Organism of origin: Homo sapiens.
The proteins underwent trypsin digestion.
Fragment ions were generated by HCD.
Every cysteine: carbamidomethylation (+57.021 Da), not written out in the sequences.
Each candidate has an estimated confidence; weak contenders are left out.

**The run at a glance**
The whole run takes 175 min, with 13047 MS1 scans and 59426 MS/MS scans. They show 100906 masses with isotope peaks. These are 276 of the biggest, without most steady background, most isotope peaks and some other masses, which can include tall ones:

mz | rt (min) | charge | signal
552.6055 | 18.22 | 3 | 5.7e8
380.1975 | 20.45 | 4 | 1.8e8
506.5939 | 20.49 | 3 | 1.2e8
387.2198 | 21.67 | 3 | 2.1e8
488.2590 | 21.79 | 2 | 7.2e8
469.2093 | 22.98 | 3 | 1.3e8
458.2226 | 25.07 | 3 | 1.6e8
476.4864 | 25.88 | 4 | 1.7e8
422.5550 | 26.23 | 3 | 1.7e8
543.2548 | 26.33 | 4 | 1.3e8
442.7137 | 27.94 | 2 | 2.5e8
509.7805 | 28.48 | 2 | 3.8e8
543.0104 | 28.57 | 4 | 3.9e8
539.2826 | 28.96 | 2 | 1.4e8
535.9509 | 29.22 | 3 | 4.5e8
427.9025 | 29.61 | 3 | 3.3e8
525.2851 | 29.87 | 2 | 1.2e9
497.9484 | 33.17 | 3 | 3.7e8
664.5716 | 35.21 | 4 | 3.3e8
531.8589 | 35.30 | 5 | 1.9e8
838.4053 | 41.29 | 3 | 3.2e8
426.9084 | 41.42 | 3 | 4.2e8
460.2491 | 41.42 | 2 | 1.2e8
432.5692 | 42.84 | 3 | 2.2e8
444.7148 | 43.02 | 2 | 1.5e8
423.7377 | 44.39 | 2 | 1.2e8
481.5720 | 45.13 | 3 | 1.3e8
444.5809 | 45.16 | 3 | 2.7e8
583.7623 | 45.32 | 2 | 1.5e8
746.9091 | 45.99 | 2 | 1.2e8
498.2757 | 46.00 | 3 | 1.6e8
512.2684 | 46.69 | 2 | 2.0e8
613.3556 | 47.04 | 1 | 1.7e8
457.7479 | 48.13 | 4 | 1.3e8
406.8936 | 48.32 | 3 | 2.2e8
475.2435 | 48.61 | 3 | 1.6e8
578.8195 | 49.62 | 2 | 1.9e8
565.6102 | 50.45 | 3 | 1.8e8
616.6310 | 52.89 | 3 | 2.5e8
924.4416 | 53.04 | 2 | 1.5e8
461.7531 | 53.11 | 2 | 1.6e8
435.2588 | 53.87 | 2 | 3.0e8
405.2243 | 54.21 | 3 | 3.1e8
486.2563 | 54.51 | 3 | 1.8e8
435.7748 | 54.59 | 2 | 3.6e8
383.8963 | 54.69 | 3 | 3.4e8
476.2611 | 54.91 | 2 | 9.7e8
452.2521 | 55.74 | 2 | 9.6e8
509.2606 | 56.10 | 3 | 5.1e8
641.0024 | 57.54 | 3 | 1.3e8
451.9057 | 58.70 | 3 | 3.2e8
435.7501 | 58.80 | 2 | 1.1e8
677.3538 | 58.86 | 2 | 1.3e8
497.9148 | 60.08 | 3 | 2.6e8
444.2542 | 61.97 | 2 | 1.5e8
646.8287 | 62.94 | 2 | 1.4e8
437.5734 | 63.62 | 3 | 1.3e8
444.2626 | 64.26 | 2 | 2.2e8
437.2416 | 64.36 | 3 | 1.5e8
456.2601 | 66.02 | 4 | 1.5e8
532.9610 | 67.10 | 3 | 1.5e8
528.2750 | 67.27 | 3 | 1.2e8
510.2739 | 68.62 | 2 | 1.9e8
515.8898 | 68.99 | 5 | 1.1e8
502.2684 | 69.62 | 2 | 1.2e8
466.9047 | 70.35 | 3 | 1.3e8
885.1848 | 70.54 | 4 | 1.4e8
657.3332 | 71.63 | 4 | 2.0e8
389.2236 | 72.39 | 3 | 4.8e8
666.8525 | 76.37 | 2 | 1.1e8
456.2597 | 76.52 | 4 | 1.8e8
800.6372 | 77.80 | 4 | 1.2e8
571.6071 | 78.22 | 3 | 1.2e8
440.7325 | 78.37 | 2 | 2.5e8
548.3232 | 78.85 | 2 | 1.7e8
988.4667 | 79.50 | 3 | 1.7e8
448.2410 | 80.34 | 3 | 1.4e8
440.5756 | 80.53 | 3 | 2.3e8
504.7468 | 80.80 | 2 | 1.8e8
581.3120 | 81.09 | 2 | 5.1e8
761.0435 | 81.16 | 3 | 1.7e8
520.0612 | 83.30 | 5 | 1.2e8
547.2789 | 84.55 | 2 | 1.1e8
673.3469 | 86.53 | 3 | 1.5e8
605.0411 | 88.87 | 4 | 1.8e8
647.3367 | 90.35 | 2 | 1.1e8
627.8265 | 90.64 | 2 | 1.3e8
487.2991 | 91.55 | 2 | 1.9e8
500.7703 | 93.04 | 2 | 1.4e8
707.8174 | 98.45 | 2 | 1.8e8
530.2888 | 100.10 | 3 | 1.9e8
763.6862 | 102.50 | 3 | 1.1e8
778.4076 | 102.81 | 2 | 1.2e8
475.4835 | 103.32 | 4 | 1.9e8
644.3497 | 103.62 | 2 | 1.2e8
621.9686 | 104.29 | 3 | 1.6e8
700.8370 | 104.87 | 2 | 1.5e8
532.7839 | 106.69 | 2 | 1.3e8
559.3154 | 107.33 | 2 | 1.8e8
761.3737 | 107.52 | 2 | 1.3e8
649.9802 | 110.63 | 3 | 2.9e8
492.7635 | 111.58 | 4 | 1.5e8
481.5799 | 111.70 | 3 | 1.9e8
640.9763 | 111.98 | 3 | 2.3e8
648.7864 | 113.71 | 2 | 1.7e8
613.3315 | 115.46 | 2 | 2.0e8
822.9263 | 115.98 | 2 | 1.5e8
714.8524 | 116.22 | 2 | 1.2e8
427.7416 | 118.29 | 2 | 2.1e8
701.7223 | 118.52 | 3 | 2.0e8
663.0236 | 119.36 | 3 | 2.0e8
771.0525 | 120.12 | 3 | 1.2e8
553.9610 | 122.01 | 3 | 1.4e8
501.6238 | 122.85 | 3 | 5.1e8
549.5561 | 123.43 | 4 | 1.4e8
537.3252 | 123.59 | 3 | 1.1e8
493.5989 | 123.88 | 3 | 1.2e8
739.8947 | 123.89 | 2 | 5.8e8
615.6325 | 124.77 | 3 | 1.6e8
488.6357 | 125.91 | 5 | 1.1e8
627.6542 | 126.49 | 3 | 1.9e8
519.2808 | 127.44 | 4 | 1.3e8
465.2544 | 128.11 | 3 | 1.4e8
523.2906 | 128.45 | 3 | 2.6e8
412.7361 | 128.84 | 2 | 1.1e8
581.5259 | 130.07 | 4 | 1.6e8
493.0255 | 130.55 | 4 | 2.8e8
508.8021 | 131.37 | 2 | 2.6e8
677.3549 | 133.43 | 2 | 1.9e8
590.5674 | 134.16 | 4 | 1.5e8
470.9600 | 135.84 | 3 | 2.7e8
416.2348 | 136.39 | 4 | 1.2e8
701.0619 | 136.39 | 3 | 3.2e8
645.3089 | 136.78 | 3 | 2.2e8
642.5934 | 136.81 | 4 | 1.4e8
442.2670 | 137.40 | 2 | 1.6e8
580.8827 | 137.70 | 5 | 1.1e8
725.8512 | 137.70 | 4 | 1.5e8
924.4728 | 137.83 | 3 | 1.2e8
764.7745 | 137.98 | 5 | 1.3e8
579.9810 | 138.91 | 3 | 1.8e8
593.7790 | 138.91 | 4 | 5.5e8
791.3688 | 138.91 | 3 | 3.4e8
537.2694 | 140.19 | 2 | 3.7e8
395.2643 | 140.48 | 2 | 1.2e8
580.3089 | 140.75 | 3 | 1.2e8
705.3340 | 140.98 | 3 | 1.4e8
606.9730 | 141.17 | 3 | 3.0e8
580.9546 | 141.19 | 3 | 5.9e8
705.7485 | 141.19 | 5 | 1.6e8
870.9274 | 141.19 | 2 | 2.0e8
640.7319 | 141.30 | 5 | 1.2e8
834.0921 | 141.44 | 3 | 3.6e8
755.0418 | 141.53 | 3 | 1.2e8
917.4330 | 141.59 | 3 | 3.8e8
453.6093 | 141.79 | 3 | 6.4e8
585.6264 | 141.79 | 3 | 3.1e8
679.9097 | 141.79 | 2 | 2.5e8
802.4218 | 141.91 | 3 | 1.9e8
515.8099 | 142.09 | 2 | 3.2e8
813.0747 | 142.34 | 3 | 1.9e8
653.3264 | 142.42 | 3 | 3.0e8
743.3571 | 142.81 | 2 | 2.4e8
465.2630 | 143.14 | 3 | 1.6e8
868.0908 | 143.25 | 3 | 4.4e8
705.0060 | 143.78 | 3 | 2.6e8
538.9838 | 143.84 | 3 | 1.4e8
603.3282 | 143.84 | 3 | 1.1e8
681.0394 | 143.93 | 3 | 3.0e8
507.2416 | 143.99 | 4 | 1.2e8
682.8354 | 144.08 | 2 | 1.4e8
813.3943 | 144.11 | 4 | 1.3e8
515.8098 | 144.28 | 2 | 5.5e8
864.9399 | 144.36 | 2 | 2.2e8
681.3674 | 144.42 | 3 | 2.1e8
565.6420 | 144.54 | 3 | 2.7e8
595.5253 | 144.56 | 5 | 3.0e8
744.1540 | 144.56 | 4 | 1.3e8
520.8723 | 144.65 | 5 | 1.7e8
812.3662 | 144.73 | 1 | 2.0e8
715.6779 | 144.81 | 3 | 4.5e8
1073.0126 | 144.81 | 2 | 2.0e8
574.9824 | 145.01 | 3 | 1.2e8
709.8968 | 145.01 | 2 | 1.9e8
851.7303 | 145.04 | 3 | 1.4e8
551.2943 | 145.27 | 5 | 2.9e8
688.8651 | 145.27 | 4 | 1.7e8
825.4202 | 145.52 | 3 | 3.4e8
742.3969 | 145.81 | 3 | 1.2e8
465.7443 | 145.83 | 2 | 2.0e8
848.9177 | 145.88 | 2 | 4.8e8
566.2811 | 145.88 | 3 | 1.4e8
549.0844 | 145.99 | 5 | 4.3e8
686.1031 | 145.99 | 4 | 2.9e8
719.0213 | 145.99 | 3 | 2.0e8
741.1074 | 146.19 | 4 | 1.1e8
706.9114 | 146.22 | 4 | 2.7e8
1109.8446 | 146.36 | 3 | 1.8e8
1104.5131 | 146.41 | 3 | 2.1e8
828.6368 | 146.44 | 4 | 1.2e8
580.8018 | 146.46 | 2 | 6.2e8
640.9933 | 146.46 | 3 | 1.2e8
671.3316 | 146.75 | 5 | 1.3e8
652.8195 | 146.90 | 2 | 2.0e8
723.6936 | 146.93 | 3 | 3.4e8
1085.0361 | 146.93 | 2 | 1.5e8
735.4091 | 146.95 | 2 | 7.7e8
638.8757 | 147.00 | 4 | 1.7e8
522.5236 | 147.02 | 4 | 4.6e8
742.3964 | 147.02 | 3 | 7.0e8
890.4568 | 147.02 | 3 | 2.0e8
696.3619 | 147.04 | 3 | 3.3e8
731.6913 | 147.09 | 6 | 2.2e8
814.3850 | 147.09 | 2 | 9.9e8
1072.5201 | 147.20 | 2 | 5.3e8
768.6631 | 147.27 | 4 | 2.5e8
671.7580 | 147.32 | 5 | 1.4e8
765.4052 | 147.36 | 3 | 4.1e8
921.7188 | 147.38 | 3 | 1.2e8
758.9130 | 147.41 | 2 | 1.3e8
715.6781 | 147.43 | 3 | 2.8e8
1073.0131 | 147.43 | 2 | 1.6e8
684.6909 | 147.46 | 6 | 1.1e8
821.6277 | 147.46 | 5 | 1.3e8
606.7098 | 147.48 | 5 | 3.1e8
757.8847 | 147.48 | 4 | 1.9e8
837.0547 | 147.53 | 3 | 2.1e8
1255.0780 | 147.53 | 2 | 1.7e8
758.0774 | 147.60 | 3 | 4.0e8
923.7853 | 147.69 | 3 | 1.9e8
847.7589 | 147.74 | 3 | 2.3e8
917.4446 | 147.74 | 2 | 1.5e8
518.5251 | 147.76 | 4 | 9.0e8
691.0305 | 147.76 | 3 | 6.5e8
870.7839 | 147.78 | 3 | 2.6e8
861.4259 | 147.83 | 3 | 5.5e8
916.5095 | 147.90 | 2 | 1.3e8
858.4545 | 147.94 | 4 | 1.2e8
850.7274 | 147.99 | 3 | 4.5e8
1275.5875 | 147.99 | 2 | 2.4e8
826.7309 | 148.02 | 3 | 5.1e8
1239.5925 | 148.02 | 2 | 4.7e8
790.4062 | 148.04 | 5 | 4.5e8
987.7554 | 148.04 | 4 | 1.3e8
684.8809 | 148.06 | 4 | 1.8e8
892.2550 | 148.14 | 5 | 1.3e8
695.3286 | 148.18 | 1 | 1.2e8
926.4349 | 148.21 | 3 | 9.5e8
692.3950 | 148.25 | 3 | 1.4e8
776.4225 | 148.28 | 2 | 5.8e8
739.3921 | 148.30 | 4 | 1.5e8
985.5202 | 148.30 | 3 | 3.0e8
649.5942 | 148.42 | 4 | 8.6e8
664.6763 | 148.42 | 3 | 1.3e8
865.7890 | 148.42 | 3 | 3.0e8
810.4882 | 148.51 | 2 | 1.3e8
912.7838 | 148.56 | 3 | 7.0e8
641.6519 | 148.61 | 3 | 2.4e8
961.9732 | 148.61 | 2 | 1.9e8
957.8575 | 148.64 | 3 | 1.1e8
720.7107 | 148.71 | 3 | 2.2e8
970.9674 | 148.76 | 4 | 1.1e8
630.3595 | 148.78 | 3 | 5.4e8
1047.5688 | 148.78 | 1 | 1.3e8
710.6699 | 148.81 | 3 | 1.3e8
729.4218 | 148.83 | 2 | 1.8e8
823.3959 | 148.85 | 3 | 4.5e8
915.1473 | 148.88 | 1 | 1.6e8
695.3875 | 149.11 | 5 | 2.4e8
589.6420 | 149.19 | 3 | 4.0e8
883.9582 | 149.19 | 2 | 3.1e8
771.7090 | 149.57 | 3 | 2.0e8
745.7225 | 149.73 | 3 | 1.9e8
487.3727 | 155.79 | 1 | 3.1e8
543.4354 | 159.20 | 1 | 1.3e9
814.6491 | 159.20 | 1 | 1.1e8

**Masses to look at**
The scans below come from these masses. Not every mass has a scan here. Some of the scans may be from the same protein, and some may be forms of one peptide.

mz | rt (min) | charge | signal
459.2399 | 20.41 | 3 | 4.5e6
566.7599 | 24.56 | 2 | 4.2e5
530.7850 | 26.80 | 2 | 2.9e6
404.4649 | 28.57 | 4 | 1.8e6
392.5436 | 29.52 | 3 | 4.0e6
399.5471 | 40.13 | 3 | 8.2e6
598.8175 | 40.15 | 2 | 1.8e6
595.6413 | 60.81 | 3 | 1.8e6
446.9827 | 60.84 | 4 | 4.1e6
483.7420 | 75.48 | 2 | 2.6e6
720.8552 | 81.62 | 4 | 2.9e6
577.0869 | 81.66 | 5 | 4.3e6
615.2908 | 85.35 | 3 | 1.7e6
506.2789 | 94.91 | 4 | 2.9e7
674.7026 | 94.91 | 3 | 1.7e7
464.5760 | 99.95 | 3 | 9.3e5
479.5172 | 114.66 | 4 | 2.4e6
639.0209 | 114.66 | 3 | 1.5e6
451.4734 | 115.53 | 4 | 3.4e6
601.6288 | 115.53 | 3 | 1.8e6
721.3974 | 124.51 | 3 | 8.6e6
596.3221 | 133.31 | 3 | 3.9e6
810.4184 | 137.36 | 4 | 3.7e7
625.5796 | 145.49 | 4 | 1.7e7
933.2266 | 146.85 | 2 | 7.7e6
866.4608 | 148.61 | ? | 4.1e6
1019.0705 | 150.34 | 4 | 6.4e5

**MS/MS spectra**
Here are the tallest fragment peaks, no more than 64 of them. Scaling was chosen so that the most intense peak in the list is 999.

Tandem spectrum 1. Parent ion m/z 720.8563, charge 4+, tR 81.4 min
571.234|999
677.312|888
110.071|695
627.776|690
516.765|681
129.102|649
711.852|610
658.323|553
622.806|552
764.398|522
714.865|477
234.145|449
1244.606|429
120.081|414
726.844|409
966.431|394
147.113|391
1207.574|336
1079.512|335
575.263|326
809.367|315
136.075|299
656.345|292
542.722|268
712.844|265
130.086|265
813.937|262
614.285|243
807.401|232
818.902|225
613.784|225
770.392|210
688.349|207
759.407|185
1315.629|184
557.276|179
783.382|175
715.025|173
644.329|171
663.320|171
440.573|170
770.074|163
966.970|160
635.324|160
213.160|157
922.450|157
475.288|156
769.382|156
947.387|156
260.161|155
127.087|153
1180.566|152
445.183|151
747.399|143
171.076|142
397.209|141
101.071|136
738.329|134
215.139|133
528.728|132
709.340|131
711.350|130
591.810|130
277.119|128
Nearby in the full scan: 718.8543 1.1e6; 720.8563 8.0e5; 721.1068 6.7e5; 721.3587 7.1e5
Assignments: 147.113 [y1], 747.399 [y6], 516.765 [y9++], 1244.606 [y11], 622.806 [y11++], 1315.629 [y12], 658.323 [y12++], 714.865 [y13++], 764.398 [y14++], 813.937 [y15++], 688.349 [y19+++], 770.074 [y22+++], 445.183 [b4], 947.387 [b9], 542.722 [b10++], 571.234 [b11++], 627.776 [b12++], 677.312 [b13++], 726.844 [b14++], 783.382 [b15++], 818.902 [b16++], 129.102 [y1-H2O], 130.086 [y1-NH3], 614.285 [y11-NH3++], 966.970 [b19-NH3++], 213.160 [internal LV], 397.209 [internal IAPD], 101.071 [imm. Q], 110.071 [imm. H], 136.075 [imm. Y]
ID: SGYHQSASEHGLVVIAPDTSPRGCNIK [99%]

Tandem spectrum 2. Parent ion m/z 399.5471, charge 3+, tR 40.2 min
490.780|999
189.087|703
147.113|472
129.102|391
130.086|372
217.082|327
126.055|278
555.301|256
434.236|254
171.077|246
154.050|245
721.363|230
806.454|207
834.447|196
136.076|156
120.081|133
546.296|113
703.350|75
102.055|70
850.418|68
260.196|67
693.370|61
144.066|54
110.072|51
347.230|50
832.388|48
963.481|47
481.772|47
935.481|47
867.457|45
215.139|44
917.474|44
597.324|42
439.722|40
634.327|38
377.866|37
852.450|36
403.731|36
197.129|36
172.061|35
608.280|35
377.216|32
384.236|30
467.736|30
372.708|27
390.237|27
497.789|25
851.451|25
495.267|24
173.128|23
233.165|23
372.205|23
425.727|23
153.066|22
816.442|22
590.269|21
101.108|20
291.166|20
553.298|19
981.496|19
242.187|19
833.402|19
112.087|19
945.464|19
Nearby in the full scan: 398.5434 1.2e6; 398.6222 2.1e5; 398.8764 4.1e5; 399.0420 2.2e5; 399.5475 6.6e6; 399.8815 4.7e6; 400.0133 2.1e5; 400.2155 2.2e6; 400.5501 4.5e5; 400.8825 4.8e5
Assignments: 147.113 [y1], 260.196 [y2], 347.230 [y3], 597.324 [y5], 377.216 [y6++], 434.236 [y7++], 490.780 [y8++], 555.301 [y9++], 217.082 [b2], 129.102 [y1-H2O], 130.086 [y1-NH3], 242.187 [y2-H2O], 425.727 [y7-NH3++], 481.772 [y8-H2O++], 546.296 [y9-H2O++], 832.388 [b7-H2O], 189.087 [a2], 384.236 [internal LNR], 101.108 [imm. K], 102.055 [imm. E], 112.087 [imm. R-NH3], 136.076 [imm. Y]
ID: SELNRYSSLK [99%]

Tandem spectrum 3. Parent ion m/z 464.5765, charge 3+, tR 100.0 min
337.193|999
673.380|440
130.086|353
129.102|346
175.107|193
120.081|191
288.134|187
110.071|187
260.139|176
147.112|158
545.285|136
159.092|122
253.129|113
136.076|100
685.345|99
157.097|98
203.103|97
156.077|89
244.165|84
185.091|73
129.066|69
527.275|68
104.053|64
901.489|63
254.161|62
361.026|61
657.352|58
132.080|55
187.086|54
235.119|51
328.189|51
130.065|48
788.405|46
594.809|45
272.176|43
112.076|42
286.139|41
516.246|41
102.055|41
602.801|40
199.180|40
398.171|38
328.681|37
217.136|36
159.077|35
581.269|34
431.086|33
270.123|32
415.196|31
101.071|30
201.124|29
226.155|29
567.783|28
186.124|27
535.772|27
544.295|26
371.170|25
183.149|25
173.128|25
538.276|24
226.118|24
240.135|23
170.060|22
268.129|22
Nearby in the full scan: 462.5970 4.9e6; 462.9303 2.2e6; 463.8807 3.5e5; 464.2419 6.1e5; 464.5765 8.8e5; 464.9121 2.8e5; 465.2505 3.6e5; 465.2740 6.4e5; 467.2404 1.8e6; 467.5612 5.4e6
Assignments: 147.112 [y1], 673.380 [y5], 337.193 [y5++], 788.405 [y6], 901.489 [y7], 594.809 [y9++], 203.103 [b2], 129.102 [y1-H2O], 130.086 [y1-NH3], 328.681 [y5-NH3++], 535.772 [y8-NH3++], 185.091 [b2-H2O], 286.139 [b3-H2O], 175.107 [a2], 254.161 [internal PR], 260.139 [internal TW-CO], 270.123 [internal TW-H2O], 288.134 [internal TW], 415.196 [internal WLD], 516.246 [internal TWLD], 527.275 [internal PRLC], 159.092 [imm. W]
ID: TTTWLDPRLCK as its M+1 isotope [99%]

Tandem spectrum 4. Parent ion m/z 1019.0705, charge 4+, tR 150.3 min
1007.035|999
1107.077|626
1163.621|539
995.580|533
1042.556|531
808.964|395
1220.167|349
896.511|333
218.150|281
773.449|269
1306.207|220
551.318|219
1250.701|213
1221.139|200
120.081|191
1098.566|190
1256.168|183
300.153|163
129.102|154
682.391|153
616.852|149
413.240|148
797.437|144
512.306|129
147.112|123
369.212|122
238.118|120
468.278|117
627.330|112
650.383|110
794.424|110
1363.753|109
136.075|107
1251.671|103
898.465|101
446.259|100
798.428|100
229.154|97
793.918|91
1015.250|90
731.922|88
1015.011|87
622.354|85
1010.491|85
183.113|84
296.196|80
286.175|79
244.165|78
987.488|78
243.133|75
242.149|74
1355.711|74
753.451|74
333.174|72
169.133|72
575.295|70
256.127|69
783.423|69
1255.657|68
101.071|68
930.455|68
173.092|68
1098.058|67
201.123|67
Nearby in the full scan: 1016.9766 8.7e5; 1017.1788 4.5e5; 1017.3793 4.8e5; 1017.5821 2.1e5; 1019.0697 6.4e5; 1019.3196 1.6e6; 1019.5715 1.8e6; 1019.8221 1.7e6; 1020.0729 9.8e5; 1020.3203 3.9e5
Assignments: 147.112 [y1], 218.150 [y2], 333.174 [y3], 446.259 [y4], 575.295 [y5], 793.918 [y13++], 1007.035 [y17++], 1042.556 [y18++], 1107.077 [y19++], 1163.621 [y20++], 1220.167 [y21++], 1255.657 [y22++], 1306.207 [y23++], 1355.711 [y24++], 300.153 [b3], 413.240 [b4], 512.306 [b5], 627.330 [b6], 797.437 [b8], 896.511 [b9], 995.580 [b10], 1250.701 [b13], 129.102 [y1-H2O], 201.123 [y2-NH3], 798.428 [y7-H2O], 1098.058 [y19-H2O++], 1098.566 [y19-NH3++], 173.092 [internal TA], 238.118 [internal PSA-H2O], 242.149 [internal QL], 243.133 [internal EL], 256.127 [internal PSA], 286.175 [internal TAI], 296.196 [internal VVP], 369.212 [internal PSAL], 468.278 [internal PSALV], 101.071 [imm. Q], 120.081 [imm. F], 794.424 [y13++ isotope], 1256.168 [y22++ isotope]
ID: LGELVDGLVVPSALVTAILEAPVTEPRFLEQLQELDAK [90%]

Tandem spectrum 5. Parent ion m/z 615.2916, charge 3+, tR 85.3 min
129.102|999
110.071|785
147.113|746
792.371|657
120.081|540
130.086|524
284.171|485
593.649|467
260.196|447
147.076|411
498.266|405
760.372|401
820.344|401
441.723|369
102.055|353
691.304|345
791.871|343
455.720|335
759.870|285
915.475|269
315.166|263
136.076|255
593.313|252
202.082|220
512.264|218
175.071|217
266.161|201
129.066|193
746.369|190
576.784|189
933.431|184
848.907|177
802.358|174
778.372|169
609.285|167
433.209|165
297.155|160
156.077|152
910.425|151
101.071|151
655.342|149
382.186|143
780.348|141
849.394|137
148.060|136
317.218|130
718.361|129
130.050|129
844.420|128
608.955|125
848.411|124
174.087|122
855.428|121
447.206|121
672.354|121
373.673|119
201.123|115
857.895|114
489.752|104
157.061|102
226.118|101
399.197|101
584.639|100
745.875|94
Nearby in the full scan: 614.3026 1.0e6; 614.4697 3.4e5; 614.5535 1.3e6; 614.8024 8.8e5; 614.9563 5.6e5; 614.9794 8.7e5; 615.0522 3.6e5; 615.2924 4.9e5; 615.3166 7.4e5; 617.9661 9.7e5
Assignments: 147.113 [y1], 284.171 [y2], 399.197 [y3], 691.304 [y5], 820.344 [y6], 933.431 [y7], 382.186 [b6++], 910.425 [b7], 455.720 [b7++], 512.264 [b8++], 576.784 [b9++], 780.348 [b12++], 129.102 [y1-H2O], 130.086 [y1-NH3], 266.161 [y2-H2O], 226.118 [b2-NH3], 373.673 [b6-NH3++], 447.206 [b7-NH3++], 608.955 [p-H2O+++], 609.285 [p-NH3+++], 102.055 [imm. E], 110.071 [imm. H], 120.081 [imm. F], 136.076 [imm. Y]
ID: KNRGFCFLEYEDHK as its M+1 isotope [99%]

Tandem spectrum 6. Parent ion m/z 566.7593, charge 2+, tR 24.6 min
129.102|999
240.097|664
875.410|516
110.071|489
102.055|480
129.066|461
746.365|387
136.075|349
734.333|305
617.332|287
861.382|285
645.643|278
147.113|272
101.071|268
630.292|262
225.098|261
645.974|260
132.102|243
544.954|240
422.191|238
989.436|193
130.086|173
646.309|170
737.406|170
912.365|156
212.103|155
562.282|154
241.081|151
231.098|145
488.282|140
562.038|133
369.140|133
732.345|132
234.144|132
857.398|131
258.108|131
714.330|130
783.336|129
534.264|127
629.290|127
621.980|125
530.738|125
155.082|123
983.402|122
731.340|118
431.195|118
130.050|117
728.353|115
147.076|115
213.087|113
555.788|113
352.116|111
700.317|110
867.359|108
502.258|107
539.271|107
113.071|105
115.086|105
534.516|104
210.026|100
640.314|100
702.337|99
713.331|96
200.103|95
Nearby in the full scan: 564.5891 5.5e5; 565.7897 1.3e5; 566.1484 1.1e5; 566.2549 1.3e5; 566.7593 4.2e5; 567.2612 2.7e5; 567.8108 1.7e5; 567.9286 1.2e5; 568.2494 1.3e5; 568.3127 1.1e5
Assignments: 132.102 [y1], 488.282 [y4], 746.365 [y6], 875.410 [y7], 258.108 [b2], 728.353 [y6-H2O], 857.398 [y7-H2O], 240.097 [b2-H2O], 241.081 [b2-NH3], 369.140 [b3-H2O], 912.365 [b7-H2O], 983.402 [b8-H2O], 102.055 [a1], 101.071 [imm. Q]
ID: EQEEEREAI [99%]

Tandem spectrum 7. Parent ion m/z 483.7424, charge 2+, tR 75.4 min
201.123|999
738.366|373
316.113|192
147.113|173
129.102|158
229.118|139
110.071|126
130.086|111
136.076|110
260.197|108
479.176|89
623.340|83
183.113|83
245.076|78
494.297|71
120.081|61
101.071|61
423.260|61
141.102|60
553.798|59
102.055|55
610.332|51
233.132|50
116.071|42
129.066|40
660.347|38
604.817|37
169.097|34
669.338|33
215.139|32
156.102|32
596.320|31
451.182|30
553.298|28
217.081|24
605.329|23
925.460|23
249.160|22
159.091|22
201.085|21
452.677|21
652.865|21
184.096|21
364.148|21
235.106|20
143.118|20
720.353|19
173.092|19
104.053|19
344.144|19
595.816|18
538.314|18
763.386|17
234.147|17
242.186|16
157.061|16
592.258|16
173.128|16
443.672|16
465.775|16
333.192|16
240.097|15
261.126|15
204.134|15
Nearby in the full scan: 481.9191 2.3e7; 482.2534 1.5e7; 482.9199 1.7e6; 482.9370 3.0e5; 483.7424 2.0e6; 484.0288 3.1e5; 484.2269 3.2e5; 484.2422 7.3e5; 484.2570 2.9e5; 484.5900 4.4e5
Assignments: 147.113 [y1], 260.197 [y2], 423.260 [y3], 494.297 [y4], 623.340 [y5], 738.366 [y6], 229.118 [b2], 344.144 [b3], 129.102 [y1-H2O], 130.086 [y1-NH3], 242.186 [y2-H2O], 605.329 [y5-H2O], 720.353 [y6-H2O], 201.123 [a2], 173.092 [internal EA-CO], 201.085 [internal EA], 217.081 [internal DE-CO], 235.106 [internal AY], 245.076 [internal DE], 316.113 [internal DEA], 364.148 [internal EAY], 479.176 [internal DEAY], 102.055 [imm. E], 136.076 [imm. Y]
ID: DLDEAYLK [99%]

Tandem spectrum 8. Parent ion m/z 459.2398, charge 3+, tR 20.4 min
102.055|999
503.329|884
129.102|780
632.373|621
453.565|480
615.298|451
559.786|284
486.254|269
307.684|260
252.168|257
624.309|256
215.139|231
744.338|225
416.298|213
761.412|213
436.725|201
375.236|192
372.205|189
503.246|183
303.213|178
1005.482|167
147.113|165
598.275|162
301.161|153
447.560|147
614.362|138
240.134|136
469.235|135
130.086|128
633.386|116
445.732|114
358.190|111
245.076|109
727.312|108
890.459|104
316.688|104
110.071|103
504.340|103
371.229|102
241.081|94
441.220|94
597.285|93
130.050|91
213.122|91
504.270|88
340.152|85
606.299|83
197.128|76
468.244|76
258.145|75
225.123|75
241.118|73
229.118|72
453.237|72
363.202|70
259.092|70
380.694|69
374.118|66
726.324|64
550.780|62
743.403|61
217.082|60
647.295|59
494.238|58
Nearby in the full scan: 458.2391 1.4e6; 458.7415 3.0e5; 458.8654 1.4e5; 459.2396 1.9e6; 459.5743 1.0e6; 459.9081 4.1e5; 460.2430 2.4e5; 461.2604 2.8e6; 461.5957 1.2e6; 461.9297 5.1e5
Assignments: 147.113 [y1], 303.213 [y2], 416.298 [y3], 503.329 [y4], 252.168 [y4++], 632.373 [y5], 316.688 [y5++], 761.412 [y6], 890.459 [y7], 445.732 [y7++], 1005.482 [y8], 503.246 [y8++], 559.786 [y9++], 624.309 [y10++], 258.145 [b2], 371.229 [b3], 486.254 [b4], 615.298 [b5], 744.338 [b6], 129.102 [y1-H2O], 130.086 [y1-NH3], 614.362 [y5-H2O], 307.684 [y5-H2O++], 743.403 [y6-H2O], 372.205 [y6-H2O++], 436.725 [y7-H2O++], 494.238 [y8-H2O++], 550.780 [y9-H2O++], 240.134 [b2-H2O], 241.118 [b2-NH3], 468.244 [b4-H2O], 597.285 [b5-H2O], 598.275 [b5-NH3], 726.324 [b6-H2O], 727.312 [b6-NH3], 606.299 [b10-H2O++], 453.237 [p-H2O+++], 453.565 [p-NH3+++], 217.082 [internal ES], 229.118 [internal LD], 241.081 [internal EE-H2O], 245.076 [internal DE], 259.092 [internal EE], 374.118 [internal DEE], 102.055 [imm. E]
ID: KELDEEESIRK [99%]

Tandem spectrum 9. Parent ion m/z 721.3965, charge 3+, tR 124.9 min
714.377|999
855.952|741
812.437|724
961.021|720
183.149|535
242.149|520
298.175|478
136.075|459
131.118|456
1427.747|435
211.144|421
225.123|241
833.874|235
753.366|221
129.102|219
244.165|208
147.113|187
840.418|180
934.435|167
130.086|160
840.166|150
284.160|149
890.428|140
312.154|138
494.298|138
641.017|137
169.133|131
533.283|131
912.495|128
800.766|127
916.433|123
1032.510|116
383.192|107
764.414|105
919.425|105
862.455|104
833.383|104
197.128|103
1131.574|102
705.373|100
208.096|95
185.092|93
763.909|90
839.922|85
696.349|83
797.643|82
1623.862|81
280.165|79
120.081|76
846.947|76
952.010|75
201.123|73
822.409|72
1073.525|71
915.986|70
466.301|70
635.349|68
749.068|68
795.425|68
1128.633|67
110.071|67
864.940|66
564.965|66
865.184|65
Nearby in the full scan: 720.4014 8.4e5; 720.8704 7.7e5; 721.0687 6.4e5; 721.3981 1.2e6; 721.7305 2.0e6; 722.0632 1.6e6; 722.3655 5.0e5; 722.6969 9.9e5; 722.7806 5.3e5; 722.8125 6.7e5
Assignments: 147.113 [y1], 244.165 [y2], 1128.633 [y10], 1427.747 [y13], 714.377 [y13++], 763.909 [y14++], 1623.862 [y15], 812.437 [y15++], 855.952 [y16++], 912.495 [y17++], 961.021 [y18++], 641.017 [y18+++], 242.149 [b2], 129.102 [y1-H2O], 130.086 [y1-NH3], 705.373 [y13-H2O++], 846.947 [y16-H2O++], 952.010 [y18-H2O++], 225.123 [b2-NH3], 169.133 [internal PV-CO], 183.149 [internal PL-CO], 185.092 [internal SP], 197.128 [internal PV], 201.123 [internal LS], 211.144 [internal PL], 280.165 [internal PLS-H2O], 284.160 [internal SPV], 298.175 [internal PLS], 494.298 [internal PLSPV], 764.414 [y14++ isotope]
ID: LQPLSPVPSDIEISRGQTPK [90%]

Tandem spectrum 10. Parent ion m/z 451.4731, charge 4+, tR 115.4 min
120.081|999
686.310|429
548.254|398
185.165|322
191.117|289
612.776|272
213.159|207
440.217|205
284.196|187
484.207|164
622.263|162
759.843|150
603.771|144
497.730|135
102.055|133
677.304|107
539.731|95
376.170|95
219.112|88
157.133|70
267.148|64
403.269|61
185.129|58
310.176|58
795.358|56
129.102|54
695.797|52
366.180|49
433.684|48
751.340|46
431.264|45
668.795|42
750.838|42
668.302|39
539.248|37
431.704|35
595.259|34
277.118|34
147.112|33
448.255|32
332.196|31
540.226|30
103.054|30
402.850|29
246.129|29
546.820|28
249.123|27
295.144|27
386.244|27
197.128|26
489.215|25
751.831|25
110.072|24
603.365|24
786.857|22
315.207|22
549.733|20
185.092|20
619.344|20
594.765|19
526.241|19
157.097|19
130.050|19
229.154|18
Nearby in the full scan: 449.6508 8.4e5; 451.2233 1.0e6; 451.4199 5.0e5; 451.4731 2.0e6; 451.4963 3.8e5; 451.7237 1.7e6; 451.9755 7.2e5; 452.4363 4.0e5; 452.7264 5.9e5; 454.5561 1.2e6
Assignments: 147.112 [y1], 619.344 [y4], 310.176 [y4++], 440.217 [y6++], 497.730 [y7++], 548.254 [y8++], 612.776 [y9++], 686.310 [y10++], 759.843 [y11++], 795.358 [y12++], 213.159 [b2], 284.196 [b3], 431.264 [b4], 129.102 [y1-H2O], 366.180 [y5-NH3++], 431.704 [y6-NH3++], 489.215 [y7-NH3++], 539.248 [y8-H2O++], 603.771 [y9-H2O++], 677.304 [y10-H2O++], 750.838 [y11-H2O++], 185.165 [a2], 403.269 [a4], 157.133 [internal LA-CO], 185.129 [internal LA], 191.117 [internal AF-CO], 219.112 [internal AF], 249.123 [internal FE-CO], 267.148 [internal FF-CO], 277.118 [internal FE], 295.144 [internal FF], 332.196 [internal LAF], 102.055 [imm. E], 120.081 [imm. F], 751.340 [y11-H2O++ isotope]
ID: VLAFFETDMERRCK as its M+1 isotope [99%]

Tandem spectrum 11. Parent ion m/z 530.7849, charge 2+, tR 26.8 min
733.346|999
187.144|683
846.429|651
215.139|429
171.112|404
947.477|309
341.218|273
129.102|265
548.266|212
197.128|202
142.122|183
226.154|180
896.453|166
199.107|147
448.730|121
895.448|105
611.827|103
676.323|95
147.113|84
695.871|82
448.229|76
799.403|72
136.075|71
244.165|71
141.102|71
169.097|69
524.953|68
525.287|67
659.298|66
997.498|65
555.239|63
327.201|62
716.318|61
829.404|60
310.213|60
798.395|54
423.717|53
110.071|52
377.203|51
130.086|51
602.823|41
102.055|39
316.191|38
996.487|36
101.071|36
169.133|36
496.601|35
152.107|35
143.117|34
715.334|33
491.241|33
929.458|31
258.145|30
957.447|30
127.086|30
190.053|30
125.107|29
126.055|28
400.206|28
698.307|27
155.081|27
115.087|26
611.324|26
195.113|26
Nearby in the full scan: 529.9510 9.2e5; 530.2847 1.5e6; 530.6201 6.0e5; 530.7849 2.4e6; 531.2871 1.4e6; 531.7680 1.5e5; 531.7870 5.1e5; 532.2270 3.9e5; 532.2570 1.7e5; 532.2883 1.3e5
Assignments: 147.113 [y1], 377.203 [y3], 491.241 [y4], 548.266 [y5], 676.323 [y6], 733.346 [y7], 846.429 [y8], 423.717 [y8++], 947.477 [y9], 215.139 [b2], 129.102 [y1-H2O], 130.086 [y1-NH3], 258.145 [y2-H2O], 659.298 [y6-NH3], 715.334 [y7-H2O], 716.318 [y7-NH3], 829.404 [y8-NH3], 929.458 [y9-H2O], 197.128 [b2-H2O], 310.213 [b3-H2O], 896.453 [b9-H2O], 187.144 [a2], 143.117 [internal IG-CO], 171.112 [internal IG], 101.071 [imm. Q], 102.055 [imm. E]
ID: ITIGQGNTEK [99%]

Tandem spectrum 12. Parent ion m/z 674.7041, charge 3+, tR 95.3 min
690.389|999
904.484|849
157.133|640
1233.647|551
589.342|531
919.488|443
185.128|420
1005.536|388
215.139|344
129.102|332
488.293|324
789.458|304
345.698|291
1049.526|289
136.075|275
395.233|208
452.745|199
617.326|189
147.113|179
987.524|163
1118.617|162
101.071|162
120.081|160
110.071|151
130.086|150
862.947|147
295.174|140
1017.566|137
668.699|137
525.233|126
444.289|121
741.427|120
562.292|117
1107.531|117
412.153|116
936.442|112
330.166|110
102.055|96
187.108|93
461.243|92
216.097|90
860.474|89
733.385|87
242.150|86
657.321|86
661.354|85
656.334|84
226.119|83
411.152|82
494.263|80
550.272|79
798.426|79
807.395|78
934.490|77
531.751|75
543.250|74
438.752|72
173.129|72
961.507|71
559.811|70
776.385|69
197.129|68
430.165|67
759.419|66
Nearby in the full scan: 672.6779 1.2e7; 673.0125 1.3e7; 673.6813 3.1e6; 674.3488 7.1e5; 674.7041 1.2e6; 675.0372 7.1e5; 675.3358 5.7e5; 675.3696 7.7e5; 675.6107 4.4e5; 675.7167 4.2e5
Assignments: 147.113 [y1], 488.293 [y4], 589.342 [y5], 295.174 [y5++], 690.389 [y6], 345.698 [y6++], 789.458 [y7], 395.233 [y7++], 1017.566 [y9], 798.426 [y14++], 862.947 [y15++], 919.488 [y16++], 185.128 [b2], 741.427 [b7], 904.484 [b8], 452.745 [b8++], 1005.536 [b9], 1118.617 [b10], 559.811 [b10++], 1233.647 [b11], 617.326 [b11++], 129.102 [y1-H2O], 130.086 [y1-NH3], 987.524 [b9-H2O], 494.263 [b9-H2O++], 157.133 [a2], 668.699 [p-H2O+++], 197.129 [internal TL-H2O], 215.139 [internal TL], 330.166 [internal TLD], 101.071 [imm. Q], 102.055 [imm. E], 136.075 [imm. Y]
ID: ALLERTGYTLDVTTGQRK [99%]

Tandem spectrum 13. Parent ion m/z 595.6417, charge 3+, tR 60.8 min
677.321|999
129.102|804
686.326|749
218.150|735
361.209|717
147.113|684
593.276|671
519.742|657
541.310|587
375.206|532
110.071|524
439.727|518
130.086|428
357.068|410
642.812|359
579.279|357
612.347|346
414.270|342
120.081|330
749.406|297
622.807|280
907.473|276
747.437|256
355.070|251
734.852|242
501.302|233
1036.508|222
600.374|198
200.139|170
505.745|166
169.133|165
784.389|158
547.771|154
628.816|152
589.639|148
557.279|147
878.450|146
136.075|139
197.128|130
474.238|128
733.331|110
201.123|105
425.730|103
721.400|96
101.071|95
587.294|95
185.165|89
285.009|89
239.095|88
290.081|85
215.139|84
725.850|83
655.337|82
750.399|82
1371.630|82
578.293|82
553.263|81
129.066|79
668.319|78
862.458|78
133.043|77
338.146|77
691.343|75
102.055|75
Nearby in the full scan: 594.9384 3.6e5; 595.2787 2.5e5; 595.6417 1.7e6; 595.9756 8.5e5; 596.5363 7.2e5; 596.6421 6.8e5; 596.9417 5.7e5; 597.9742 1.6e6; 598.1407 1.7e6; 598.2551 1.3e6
Assignments: 147.113 [y1], 218.150 [y2], 414.270 [y4], 501.302 [y5], 600.374 [y6], 747.437 [y7], 907.473 [y8], 1036.508 [y9], 587.294 [y10++], 622.807 [y11++], 541.310 [b5], 612.347 [b6], 749.406 [b7], 375.206 [b7++], 878.450 [b8], 439.727 [b8++], 519.742 [b9++], 593.276 [b10++], 642.812 [b11++], 1371.630 [b12], 686.326 [b12++], 734.852 [b13++], 784.389 [b14++], 129.102 [y1-H2O], 130.086 [y1-NH3], 200.139 [y2-H2O], 201.123 [y2-NH3], 677.321 [b12-H2O++], 725.850 [b13-H2O++], 185.165 [a2], 589.639 [p-H2O+++], 169.133 [internal PV-CO], 197.128 [internal PV], 290.081 [internal EC], 338.146 [internal AHE], 102.055 [imm. E], 110.071 [imm. H], 120.081 [imm. F], 133.043 [imm. C(cam)]
ID: LVRGDAHECFVSPVAK [99%]

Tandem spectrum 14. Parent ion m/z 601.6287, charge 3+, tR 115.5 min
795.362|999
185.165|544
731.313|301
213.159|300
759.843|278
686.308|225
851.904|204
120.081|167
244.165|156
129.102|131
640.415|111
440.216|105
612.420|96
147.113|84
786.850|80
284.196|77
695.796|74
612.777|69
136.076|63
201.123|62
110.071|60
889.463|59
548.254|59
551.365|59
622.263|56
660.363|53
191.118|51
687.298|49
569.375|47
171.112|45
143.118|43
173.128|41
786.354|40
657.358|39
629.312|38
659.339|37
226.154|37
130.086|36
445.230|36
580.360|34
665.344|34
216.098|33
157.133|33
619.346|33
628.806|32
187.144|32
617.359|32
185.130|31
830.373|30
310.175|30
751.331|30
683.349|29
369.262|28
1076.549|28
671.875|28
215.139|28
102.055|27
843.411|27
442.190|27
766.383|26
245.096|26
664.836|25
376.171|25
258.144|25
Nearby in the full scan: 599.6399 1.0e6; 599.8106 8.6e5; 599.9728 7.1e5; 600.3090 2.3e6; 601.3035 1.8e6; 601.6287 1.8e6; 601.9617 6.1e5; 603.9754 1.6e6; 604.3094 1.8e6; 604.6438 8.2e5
Assignments: 147.113 [y1], 619.346 [y4], 310.175 [y4++], 440.216 [y6++], 548.254 [y8++], 612.777 [y9++], 686.308 [y10++], 759.843 [y11++], 795.362 [y12++], 851.904 [y13++], 213.159 [b2], 284.196 [b3], 129.102 [y1-H2O], 130.086 [y1-NH3], 445.230 [y3-H2O], 751.331 [y11-NH3++], 786.354 [y12-H2O++], 786.850 [y12-NH3++], 185.165 [a2], 157.133 [internal LA-CO], 185.130 [internal LA], 102.055 [imm. E], 120.081 [imm. F]
ID: VLAFFETDMERRCK as its M+1 isotope [99%]

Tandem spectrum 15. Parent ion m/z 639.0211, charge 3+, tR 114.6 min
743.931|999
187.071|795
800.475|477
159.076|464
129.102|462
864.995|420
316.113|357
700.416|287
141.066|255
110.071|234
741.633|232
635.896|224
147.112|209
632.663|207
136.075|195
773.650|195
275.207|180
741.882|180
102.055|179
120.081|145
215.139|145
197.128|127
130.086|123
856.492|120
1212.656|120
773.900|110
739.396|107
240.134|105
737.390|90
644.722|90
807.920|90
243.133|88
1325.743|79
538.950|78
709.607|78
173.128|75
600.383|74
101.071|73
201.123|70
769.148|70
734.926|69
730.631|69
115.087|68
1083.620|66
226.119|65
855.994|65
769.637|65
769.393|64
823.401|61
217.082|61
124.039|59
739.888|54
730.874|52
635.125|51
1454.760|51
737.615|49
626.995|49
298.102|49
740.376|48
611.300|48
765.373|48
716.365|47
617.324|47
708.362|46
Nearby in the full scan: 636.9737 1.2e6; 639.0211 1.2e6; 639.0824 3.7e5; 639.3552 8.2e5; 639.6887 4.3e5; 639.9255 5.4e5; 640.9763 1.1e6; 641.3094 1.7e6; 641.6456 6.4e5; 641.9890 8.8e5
Assignments: 147.112 [y1], 275.207 [y2], 635.896 [y11++], 700.416 [y12++], 743.931 [y13++], 800.475 [y14++], 864.995 [y15++], 187.071 [b2], 316.113 [b3], 129.102 [y1-H2O], 130.086 [y1-NH3], 734.926 [y13-H2O++], 855.994 [y15-H2O++], 298.102 [b3-H2O], 159.076 [a2], 173.128 [internal LS-CO], 201.123 [internal LS], 215.139 [internal EL-CO], 217.082 [internal SE], 243.133 [internal EL], 102.055 [imm. E], 856.492 [y15-H2O++ isotope]
ID: GEELSEANVRLSLLEKK [99%]

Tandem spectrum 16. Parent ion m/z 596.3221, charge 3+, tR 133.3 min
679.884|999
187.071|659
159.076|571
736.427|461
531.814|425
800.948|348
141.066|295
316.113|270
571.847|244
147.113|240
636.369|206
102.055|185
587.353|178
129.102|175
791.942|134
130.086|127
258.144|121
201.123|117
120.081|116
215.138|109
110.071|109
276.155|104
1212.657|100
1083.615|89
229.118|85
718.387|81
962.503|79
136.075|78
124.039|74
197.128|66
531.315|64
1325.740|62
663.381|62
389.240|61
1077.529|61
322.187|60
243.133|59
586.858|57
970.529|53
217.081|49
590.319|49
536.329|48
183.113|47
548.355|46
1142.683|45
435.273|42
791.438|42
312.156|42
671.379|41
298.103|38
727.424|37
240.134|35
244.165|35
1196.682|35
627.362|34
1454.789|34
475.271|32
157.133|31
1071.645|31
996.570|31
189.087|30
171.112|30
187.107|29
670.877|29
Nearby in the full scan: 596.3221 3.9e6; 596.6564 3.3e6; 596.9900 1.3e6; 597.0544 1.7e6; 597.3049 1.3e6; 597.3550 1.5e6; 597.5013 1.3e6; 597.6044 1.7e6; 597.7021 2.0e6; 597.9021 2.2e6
Against scan 15, this peptide measures about 128.10 Da lighter. Shared peaks include that scan's b2, b3 and y1. Moved by the same mass, divided by the ion's charge: that scan's y11++ to 571.847 (y10++ here), y12++ to 636.369 (y11++ here), y13++ to 679.884 (y12++ here), y14++ to 736.427 (y13++ here), y15++ to 800.948 (y14++ here).
Assignments: 147.113 [y1], 276.155 [y2], 389.240 [y3], 1071.645 [y9], 536.329 [y9++], 1142.683 [y10], 571.847 [y10++], 636.369 [y11++], 679.884 [y12++], 736.427 [y13++], 800.948 [y14++], 187.071 [b2], 316.113 [b3], 129.102 [y1-H2O], 130.086 [y1-NH3], 258.144 [y2-H2O], 627.362 [y11-H2O++], 670.877 [y12-H2O++], 727.424 [y13-H2O++], 791.942 [y14-H2O++], 298.103 [b3-H2O], 159.076 [a2], 590.319 [p-H2O+++], 183.113 [internal LS-H2O], 189.087 [internal SE-CO], 201.123 [internal LS], 215.138 [internal EL-CO], 217.081 [internal SE], 243.133 [internal EL], 102.055 [imm. E], 671.379 [y12-H2O++ isotope]
ID: GEELSEANVRLSLLEK [99%]

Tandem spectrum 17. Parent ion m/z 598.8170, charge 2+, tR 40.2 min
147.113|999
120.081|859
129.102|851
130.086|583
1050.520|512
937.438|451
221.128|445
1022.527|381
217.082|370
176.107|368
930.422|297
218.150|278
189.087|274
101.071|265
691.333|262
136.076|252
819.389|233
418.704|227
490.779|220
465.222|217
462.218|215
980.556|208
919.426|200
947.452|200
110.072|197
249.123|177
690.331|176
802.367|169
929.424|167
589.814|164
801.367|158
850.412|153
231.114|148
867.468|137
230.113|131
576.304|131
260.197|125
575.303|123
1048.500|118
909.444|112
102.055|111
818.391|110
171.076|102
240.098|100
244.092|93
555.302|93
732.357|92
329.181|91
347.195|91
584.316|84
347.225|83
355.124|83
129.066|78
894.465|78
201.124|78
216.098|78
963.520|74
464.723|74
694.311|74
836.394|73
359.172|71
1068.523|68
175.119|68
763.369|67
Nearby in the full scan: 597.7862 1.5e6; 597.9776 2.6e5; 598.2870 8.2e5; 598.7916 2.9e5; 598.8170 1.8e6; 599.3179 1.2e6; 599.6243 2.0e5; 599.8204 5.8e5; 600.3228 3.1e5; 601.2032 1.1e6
Same neutral mass as scan 2, in a different charge state and at about the same time. Shared peaks include scan 2's b2, y1, y2, y3, y8++ and y9++.
Assignments: 147.113 [y1], 260.197 [y2], 347.225 [y3], 867.468 [y7], 980.556 [y8], 490.779 [y8++], 555.302 [y9++], 217.082 [b2], 763.369 [b6], 850.412 [b7], 937.438 [b8], 1050.520 [b9], 129.102 [y1-H2O], 130.086 [y1-NH3], 963.520 [y8-NH3], 919.426 [b8-H2O], 189.087 [a2], 909.444 [a8], 1022.527 [a9], 589.814 [p-H2O++], 102.055 [imm. E], 136.076 [imm. Y]
ID: SELNRYSSLK [99%]

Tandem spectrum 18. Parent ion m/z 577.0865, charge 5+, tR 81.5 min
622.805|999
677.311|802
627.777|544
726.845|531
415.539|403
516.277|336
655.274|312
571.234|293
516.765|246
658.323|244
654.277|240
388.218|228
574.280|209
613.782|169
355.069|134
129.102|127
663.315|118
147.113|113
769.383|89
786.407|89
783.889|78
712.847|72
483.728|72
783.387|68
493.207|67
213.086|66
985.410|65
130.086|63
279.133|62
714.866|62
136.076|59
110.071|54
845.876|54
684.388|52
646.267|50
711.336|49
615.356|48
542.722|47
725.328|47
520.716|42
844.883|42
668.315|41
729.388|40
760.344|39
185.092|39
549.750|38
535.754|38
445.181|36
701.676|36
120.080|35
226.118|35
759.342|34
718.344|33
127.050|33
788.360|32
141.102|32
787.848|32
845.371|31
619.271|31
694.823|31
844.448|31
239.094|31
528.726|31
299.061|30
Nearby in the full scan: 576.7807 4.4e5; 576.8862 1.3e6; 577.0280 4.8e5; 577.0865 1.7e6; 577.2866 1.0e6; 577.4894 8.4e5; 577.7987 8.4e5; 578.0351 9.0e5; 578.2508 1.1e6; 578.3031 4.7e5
Assignments: 147.113 [y1], 844.448 [y7], 516.765 [y9++], 574.280 [y10++], 622.805 [y11++], 415.539 [y11+++], 658.323 [y12++], 714.866 [y13++], 445.181 [b4], 542.722 [b10++], 571.234 [b11++], 627.777 [b12++], 677.311 [b13++], 726.845 [b14++], 783.387 [b15++], 129.102 [y1-H2O], 130.086 [y1-NH3], 127.050 [b2-H2O], 185.092 [internal SP], 213.086 [internal PD], 110.071 [imm. H], 136.076 [imm. Y], 783.889 [b15++ isotope]
ID: SGYHQSASEHGLVVIAPDTSPRGCNIK as its M+1 isotope [90%]

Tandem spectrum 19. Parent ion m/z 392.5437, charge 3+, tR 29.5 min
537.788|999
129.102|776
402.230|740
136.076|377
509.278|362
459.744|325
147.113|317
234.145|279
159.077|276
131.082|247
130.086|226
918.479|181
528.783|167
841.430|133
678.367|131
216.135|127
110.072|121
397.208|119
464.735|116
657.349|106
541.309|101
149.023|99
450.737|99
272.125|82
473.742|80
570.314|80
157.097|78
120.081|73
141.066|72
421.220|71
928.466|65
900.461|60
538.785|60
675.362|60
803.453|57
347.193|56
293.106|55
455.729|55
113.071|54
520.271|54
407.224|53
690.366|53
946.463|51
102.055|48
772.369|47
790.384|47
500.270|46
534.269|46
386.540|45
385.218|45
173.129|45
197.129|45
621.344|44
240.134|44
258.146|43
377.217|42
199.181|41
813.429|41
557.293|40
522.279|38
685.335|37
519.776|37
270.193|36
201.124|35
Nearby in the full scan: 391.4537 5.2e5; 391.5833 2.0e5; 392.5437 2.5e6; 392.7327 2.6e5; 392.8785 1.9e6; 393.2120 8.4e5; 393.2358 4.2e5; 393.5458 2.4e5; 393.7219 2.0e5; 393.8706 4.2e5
Assignments: 147.113 [y1], 234.145 [y2], 397.208 [y3], 534.269 [y4], 690.366 [y5], 803.453 [y6], 402.230 [y6++], 918.479 [y7], 459.744 [y7++], 509.278 [y8++], 537.788 [y9++], 159.077 [b2], 258.146 [b3], 129.102 [y1-H2O], 130.086 [y1-NH3], 216.135 [y2-H2O], 450.737 [y7-H2O++], 500.270 [y8-H2O++], 528.783 [y9-H2O++], 141.066 [b2-H2O], 240.134 [b3-H2O], 131.082 [a2], 386.540 [p-H2O+++], 157.097 [internal GV], 270.193 [internal LR], 272.125 [internal GVD], 385.218 [internal DLR], 522.279 [internal DLRH], 570.314 [internal LRHY], 110.072 [imm. H], 136.076 [imm. Y]
ID: TGVDLRHYSK [99%]

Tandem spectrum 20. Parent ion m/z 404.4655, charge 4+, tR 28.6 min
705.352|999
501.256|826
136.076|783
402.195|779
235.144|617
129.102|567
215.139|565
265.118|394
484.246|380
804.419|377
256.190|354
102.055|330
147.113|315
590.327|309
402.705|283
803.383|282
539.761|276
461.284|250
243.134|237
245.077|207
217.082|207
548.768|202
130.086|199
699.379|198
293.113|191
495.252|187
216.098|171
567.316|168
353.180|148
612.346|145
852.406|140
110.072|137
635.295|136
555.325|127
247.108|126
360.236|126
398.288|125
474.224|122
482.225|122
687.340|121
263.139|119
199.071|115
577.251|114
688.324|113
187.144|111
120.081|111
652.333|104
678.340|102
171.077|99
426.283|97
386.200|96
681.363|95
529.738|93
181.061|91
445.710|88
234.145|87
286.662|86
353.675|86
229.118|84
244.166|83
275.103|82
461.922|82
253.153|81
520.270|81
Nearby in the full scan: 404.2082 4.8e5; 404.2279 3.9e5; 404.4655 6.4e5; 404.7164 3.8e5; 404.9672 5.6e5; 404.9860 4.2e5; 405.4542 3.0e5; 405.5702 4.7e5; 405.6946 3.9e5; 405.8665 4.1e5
Assignments: 147.113 [y1], 520.270 [y4], 635.295 [y5], 803.383 [y7], 402.195 [y7++], 445.710 [y8++], 474.224 [y9++], 501.256 [y14+++], 426.283 [b4], 129.102 [y1-H2O], 130.086 [y1-NH3], 688.324 [y6-H2O], 529.738 [y10-H2O++], 398.288 [a4], 102.055 [imm. E]
ID: IGRVIEGSPADRCGK [99%]

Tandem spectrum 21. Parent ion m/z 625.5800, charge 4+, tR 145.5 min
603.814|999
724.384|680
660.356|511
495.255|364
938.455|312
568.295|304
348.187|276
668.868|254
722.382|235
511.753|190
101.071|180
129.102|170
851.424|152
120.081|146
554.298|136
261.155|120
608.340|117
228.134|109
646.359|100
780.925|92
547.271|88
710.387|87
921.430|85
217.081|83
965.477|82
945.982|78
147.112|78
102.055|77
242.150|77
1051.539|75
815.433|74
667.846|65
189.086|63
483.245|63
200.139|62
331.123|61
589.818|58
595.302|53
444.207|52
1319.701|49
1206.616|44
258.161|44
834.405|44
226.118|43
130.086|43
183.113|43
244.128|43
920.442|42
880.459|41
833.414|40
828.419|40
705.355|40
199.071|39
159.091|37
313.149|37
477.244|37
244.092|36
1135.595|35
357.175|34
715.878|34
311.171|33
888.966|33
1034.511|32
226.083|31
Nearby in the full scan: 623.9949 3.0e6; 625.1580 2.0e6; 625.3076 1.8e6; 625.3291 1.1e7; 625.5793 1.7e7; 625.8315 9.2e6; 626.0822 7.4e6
Assignments: 147.112 [y1], 261.155 [y2], 348.187 [y3], 495.255 [y4], 608.340 [y5], 722.382 [y6], 851.424 [y7], 938.455 [y8], 1051.539 [y9], 228.134 [b2], 357.175 [b3], 828.419 [b7], 965.477 [b8], 483.245 [b8++], 511.753 [b9++], 568.295 [b10++], 1206.616 [b11], 603.814 [b11++], 1319.701 [b12], 660.356 [b12++], 724.384 [b13++], 780.925 [b14++], 888.966 [b16++], 945.982 [b17++], 129.102 [y1-H2O], 130.086 [y1-NH3], 244.128 [y2-NH3], 477.244 [y4-H2O], 705.355 [y6-NH3], 833.414 [y7-H2O], 920.442 [y8-H2O], 921.430 [y8-NH3], 1034.511 [y9-NH3], 595.302 [b11-NH3++], 715.878 [b13-NH3++], 815.433 [b15-H2O++], 880.459 [b16-NH3++], 200.139 [a2], 189.086 [internal DT-CO], 199.071 [internal DT-H2O], 217.081 [internal DT], 226.083 [internal NE-H2O], 242.150 [internal LQ], 244.092 [internal NE], 331.123 [internal SEN], 444.207 [internal ISEN], 101.071 [imm. Q], 102.055 [imm. E], 120.081 [imm. F]
ID: INEDTRVHGLALQISENLFSNK as its M+1 isotope [99%]

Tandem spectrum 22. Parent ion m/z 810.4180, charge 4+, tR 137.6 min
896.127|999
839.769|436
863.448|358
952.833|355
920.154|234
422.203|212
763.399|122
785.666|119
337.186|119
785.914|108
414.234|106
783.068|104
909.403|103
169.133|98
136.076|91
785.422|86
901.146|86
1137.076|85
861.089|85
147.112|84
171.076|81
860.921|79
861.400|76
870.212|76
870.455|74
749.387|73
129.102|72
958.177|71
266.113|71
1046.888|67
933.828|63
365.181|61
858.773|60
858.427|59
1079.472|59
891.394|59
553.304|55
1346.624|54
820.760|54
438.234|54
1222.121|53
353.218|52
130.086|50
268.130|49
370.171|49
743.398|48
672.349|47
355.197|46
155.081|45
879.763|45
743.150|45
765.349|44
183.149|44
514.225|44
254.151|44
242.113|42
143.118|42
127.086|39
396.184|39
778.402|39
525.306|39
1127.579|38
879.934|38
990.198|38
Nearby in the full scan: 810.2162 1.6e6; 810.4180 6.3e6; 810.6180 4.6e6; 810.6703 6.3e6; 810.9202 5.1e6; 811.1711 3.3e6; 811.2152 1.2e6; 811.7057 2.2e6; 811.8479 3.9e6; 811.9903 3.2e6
Assignments: nothing assigned
ID: no peptide assigned

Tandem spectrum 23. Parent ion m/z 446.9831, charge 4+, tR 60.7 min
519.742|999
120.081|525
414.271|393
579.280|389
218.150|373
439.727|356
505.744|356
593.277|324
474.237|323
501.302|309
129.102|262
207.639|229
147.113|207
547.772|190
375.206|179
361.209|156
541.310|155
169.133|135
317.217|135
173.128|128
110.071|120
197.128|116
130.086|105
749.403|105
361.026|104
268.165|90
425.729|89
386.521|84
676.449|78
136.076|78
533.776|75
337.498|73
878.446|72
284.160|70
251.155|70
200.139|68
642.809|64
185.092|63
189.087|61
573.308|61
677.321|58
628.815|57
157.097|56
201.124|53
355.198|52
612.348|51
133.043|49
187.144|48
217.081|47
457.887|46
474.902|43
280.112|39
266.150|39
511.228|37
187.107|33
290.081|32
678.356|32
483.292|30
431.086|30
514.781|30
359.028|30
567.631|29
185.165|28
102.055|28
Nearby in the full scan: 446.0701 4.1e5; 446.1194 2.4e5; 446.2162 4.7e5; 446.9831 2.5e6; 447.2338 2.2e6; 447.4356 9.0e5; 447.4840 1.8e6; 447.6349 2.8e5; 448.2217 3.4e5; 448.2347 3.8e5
The same neutral mass as scan 13, in a different charge state and at about the same time. Shared peaks include that scan's b8++, b9++, b10++, b11++, y1, y2, y4 and y5.
Assignments: 147.113 [y1], 218.150 [y2], 317.217 [y3], 414.271 [y4], 207.639 [y4++], 501.302 [y5], 251.155 [y5++], 541.310 [b5], 612.348 [b6], 749.403 [b7], 375.206 [b7++], 878.446 [b8], 439.727 [b8++], 519.742 [b9++], 593.277 [b10++], 642.809 [b11++], 457.887 [b12+++], 129.102 [y1-H2O], 130.086 [y1-NH3], 200.139 [y2-H2O], 201.124 [y2-NH3], 483.292 [y5-H2O], 511.228 [b9-NH3++], 677.321 [b12-H2O++], 185.165 [a2], 157.097 [internal SP-CO], 169.133 [internal PV-CO], 185.092 [internal SP], 187.107 [internal VS], 197.128 [internal PV], 266.150 [internal VSP-H2O], 268.165 [internal PVA], 284.160 [internal VSP], 290.081 [internal EC], 355.198 [internal SPVA], 102.055 [imm. E], 110.071 [imm. H], 120.081 [imm. F], 133.043 [imm. C(cam)]
ID: LVRGDAHECFVSPVAK [99%]

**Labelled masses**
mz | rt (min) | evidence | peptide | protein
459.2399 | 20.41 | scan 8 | KELDEEESIRK | KIFBP
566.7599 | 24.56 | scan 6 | EQEEEREAI | FAF1
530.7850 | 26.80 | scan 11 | ITIGQGNTEK | MTHFD1L
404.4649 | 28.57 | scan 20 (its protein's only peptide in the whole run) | IGRVIEGSPADRCGK | MAGI3 (rests on one peptide)
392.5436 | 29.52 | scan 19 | TGVDLRHYSK | VPS52
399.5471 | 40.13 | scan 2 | SELNRYSSLK | SHISA7
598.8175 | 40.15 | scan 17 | SELNRYSSLK | SHISA7
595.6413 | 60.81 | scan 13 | LVRGDAHECFVSPVAK | MTHFD1L
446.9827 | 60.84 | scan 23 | LVRGDAHECFVSPVAK | MTHFD1L
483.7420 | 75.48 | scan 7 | DLDEAYLK | SHISA7
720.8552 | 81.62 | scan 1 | SGYHQSASEHGLVVIAPDTSPRGCNIK | ESD
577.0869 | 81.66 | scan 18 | SGYHQSASEHGLVVIAPDTSPRGCNIK as its M+1 isotope | ESD
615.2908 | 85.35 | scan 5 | KNRGFCFLEYEDHK as its M+1 isotope | HNRNPR (or a close relative)
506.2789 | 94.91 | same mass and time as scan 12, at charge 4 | ALLERTGYTLDVTTGQRK | HNRNPR (or a close relative)
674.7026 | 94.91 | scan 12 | ALLERTGYTLDVTTGQRK | HNRNPR (or a close relative)
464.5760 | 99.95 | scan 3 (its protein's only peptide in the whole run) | TTTWLDPRLCK as its M+1 isotope | MAGI3 (rests on one peptide)
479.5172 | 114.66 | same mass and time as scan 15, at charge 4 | GEELSEANVRLSLLEKK | DCTN1
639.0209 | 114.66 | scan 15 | GEELSEANVRLSLLEKK | DCTN1
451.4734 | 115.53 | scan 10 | VLAFFETDMERRCK as its M+1 isotope | KIFBP
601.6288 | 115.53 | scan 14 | VLAFFETDMERRCK as its M+1 isotope | KIFBP
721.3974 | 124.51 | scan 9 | LQPLSPVPSDIEISRGQTPK | MTHFD1L
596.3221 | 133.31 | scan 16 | GEELSEANVRLSLLEK | DCTN1
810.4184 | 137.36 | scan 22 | not assigned | -
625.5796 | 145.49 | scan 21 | INEDTRVHGLALQISENLFSNK as its M+1 isotope | MTHFD1L
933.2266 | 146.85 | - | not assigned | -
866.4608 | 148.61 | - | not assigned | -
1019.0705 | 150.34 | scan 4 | LGELVDGLVVPSALVTAILEAPVTEPRFLEQLQELDAK | VPS52

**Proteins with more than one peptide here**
- Scans 2, 7 and 17: 2 peptides of Protein shisa-7 (SHISA7, A6NL88). These scans cover residues 314-323 and 329-336 of its 538 residues.
- Scans 3 and 20: 2 peptides of Membrane-associated guanylate kinase, WW and PDZ domain-containing protein 3 (MAGI3, Q5TCQ9). These scans cover residues 318-328 and 882-896 of its 1481 residues.
- Scans 4 and 19: 2 peptides of Vacuolar protein sorting-associated protein 52 homolog (VPS52, Q8N1B4). These scans cover residues 76-85 and 168-205 of its 723 residues.
- Scans 5 and 12: 2 peptides of Heterogeneous nuclear ribonucleoprotein R (HNRNPR, O43390). These scans cover residues 129-146 and 287-300 of its 633 residues. Each could also come from a close relative.
- Scans 8, 10 and 14: 2 peptides of KIF-binding protein (KIFBP, Q96EK5). These scans cover residues 350-360 and 432-445 of its 621 residues.
- Scans 9, 11, 13, 21 and 23: 4 peptides of Monofunctional C1-tetrahydrofolate synthase, mitochondrial (MTHFD1L, Q6UB35). These scans cover residues 147-168, 190-205, 353-372 and 587-596 of its 978 residues.
- Scans 15 and 16: 2 peptides of Dynactin subunit 1 (DCTN1, Q14203). These scans cover residues 963-979 of its 1278 residues.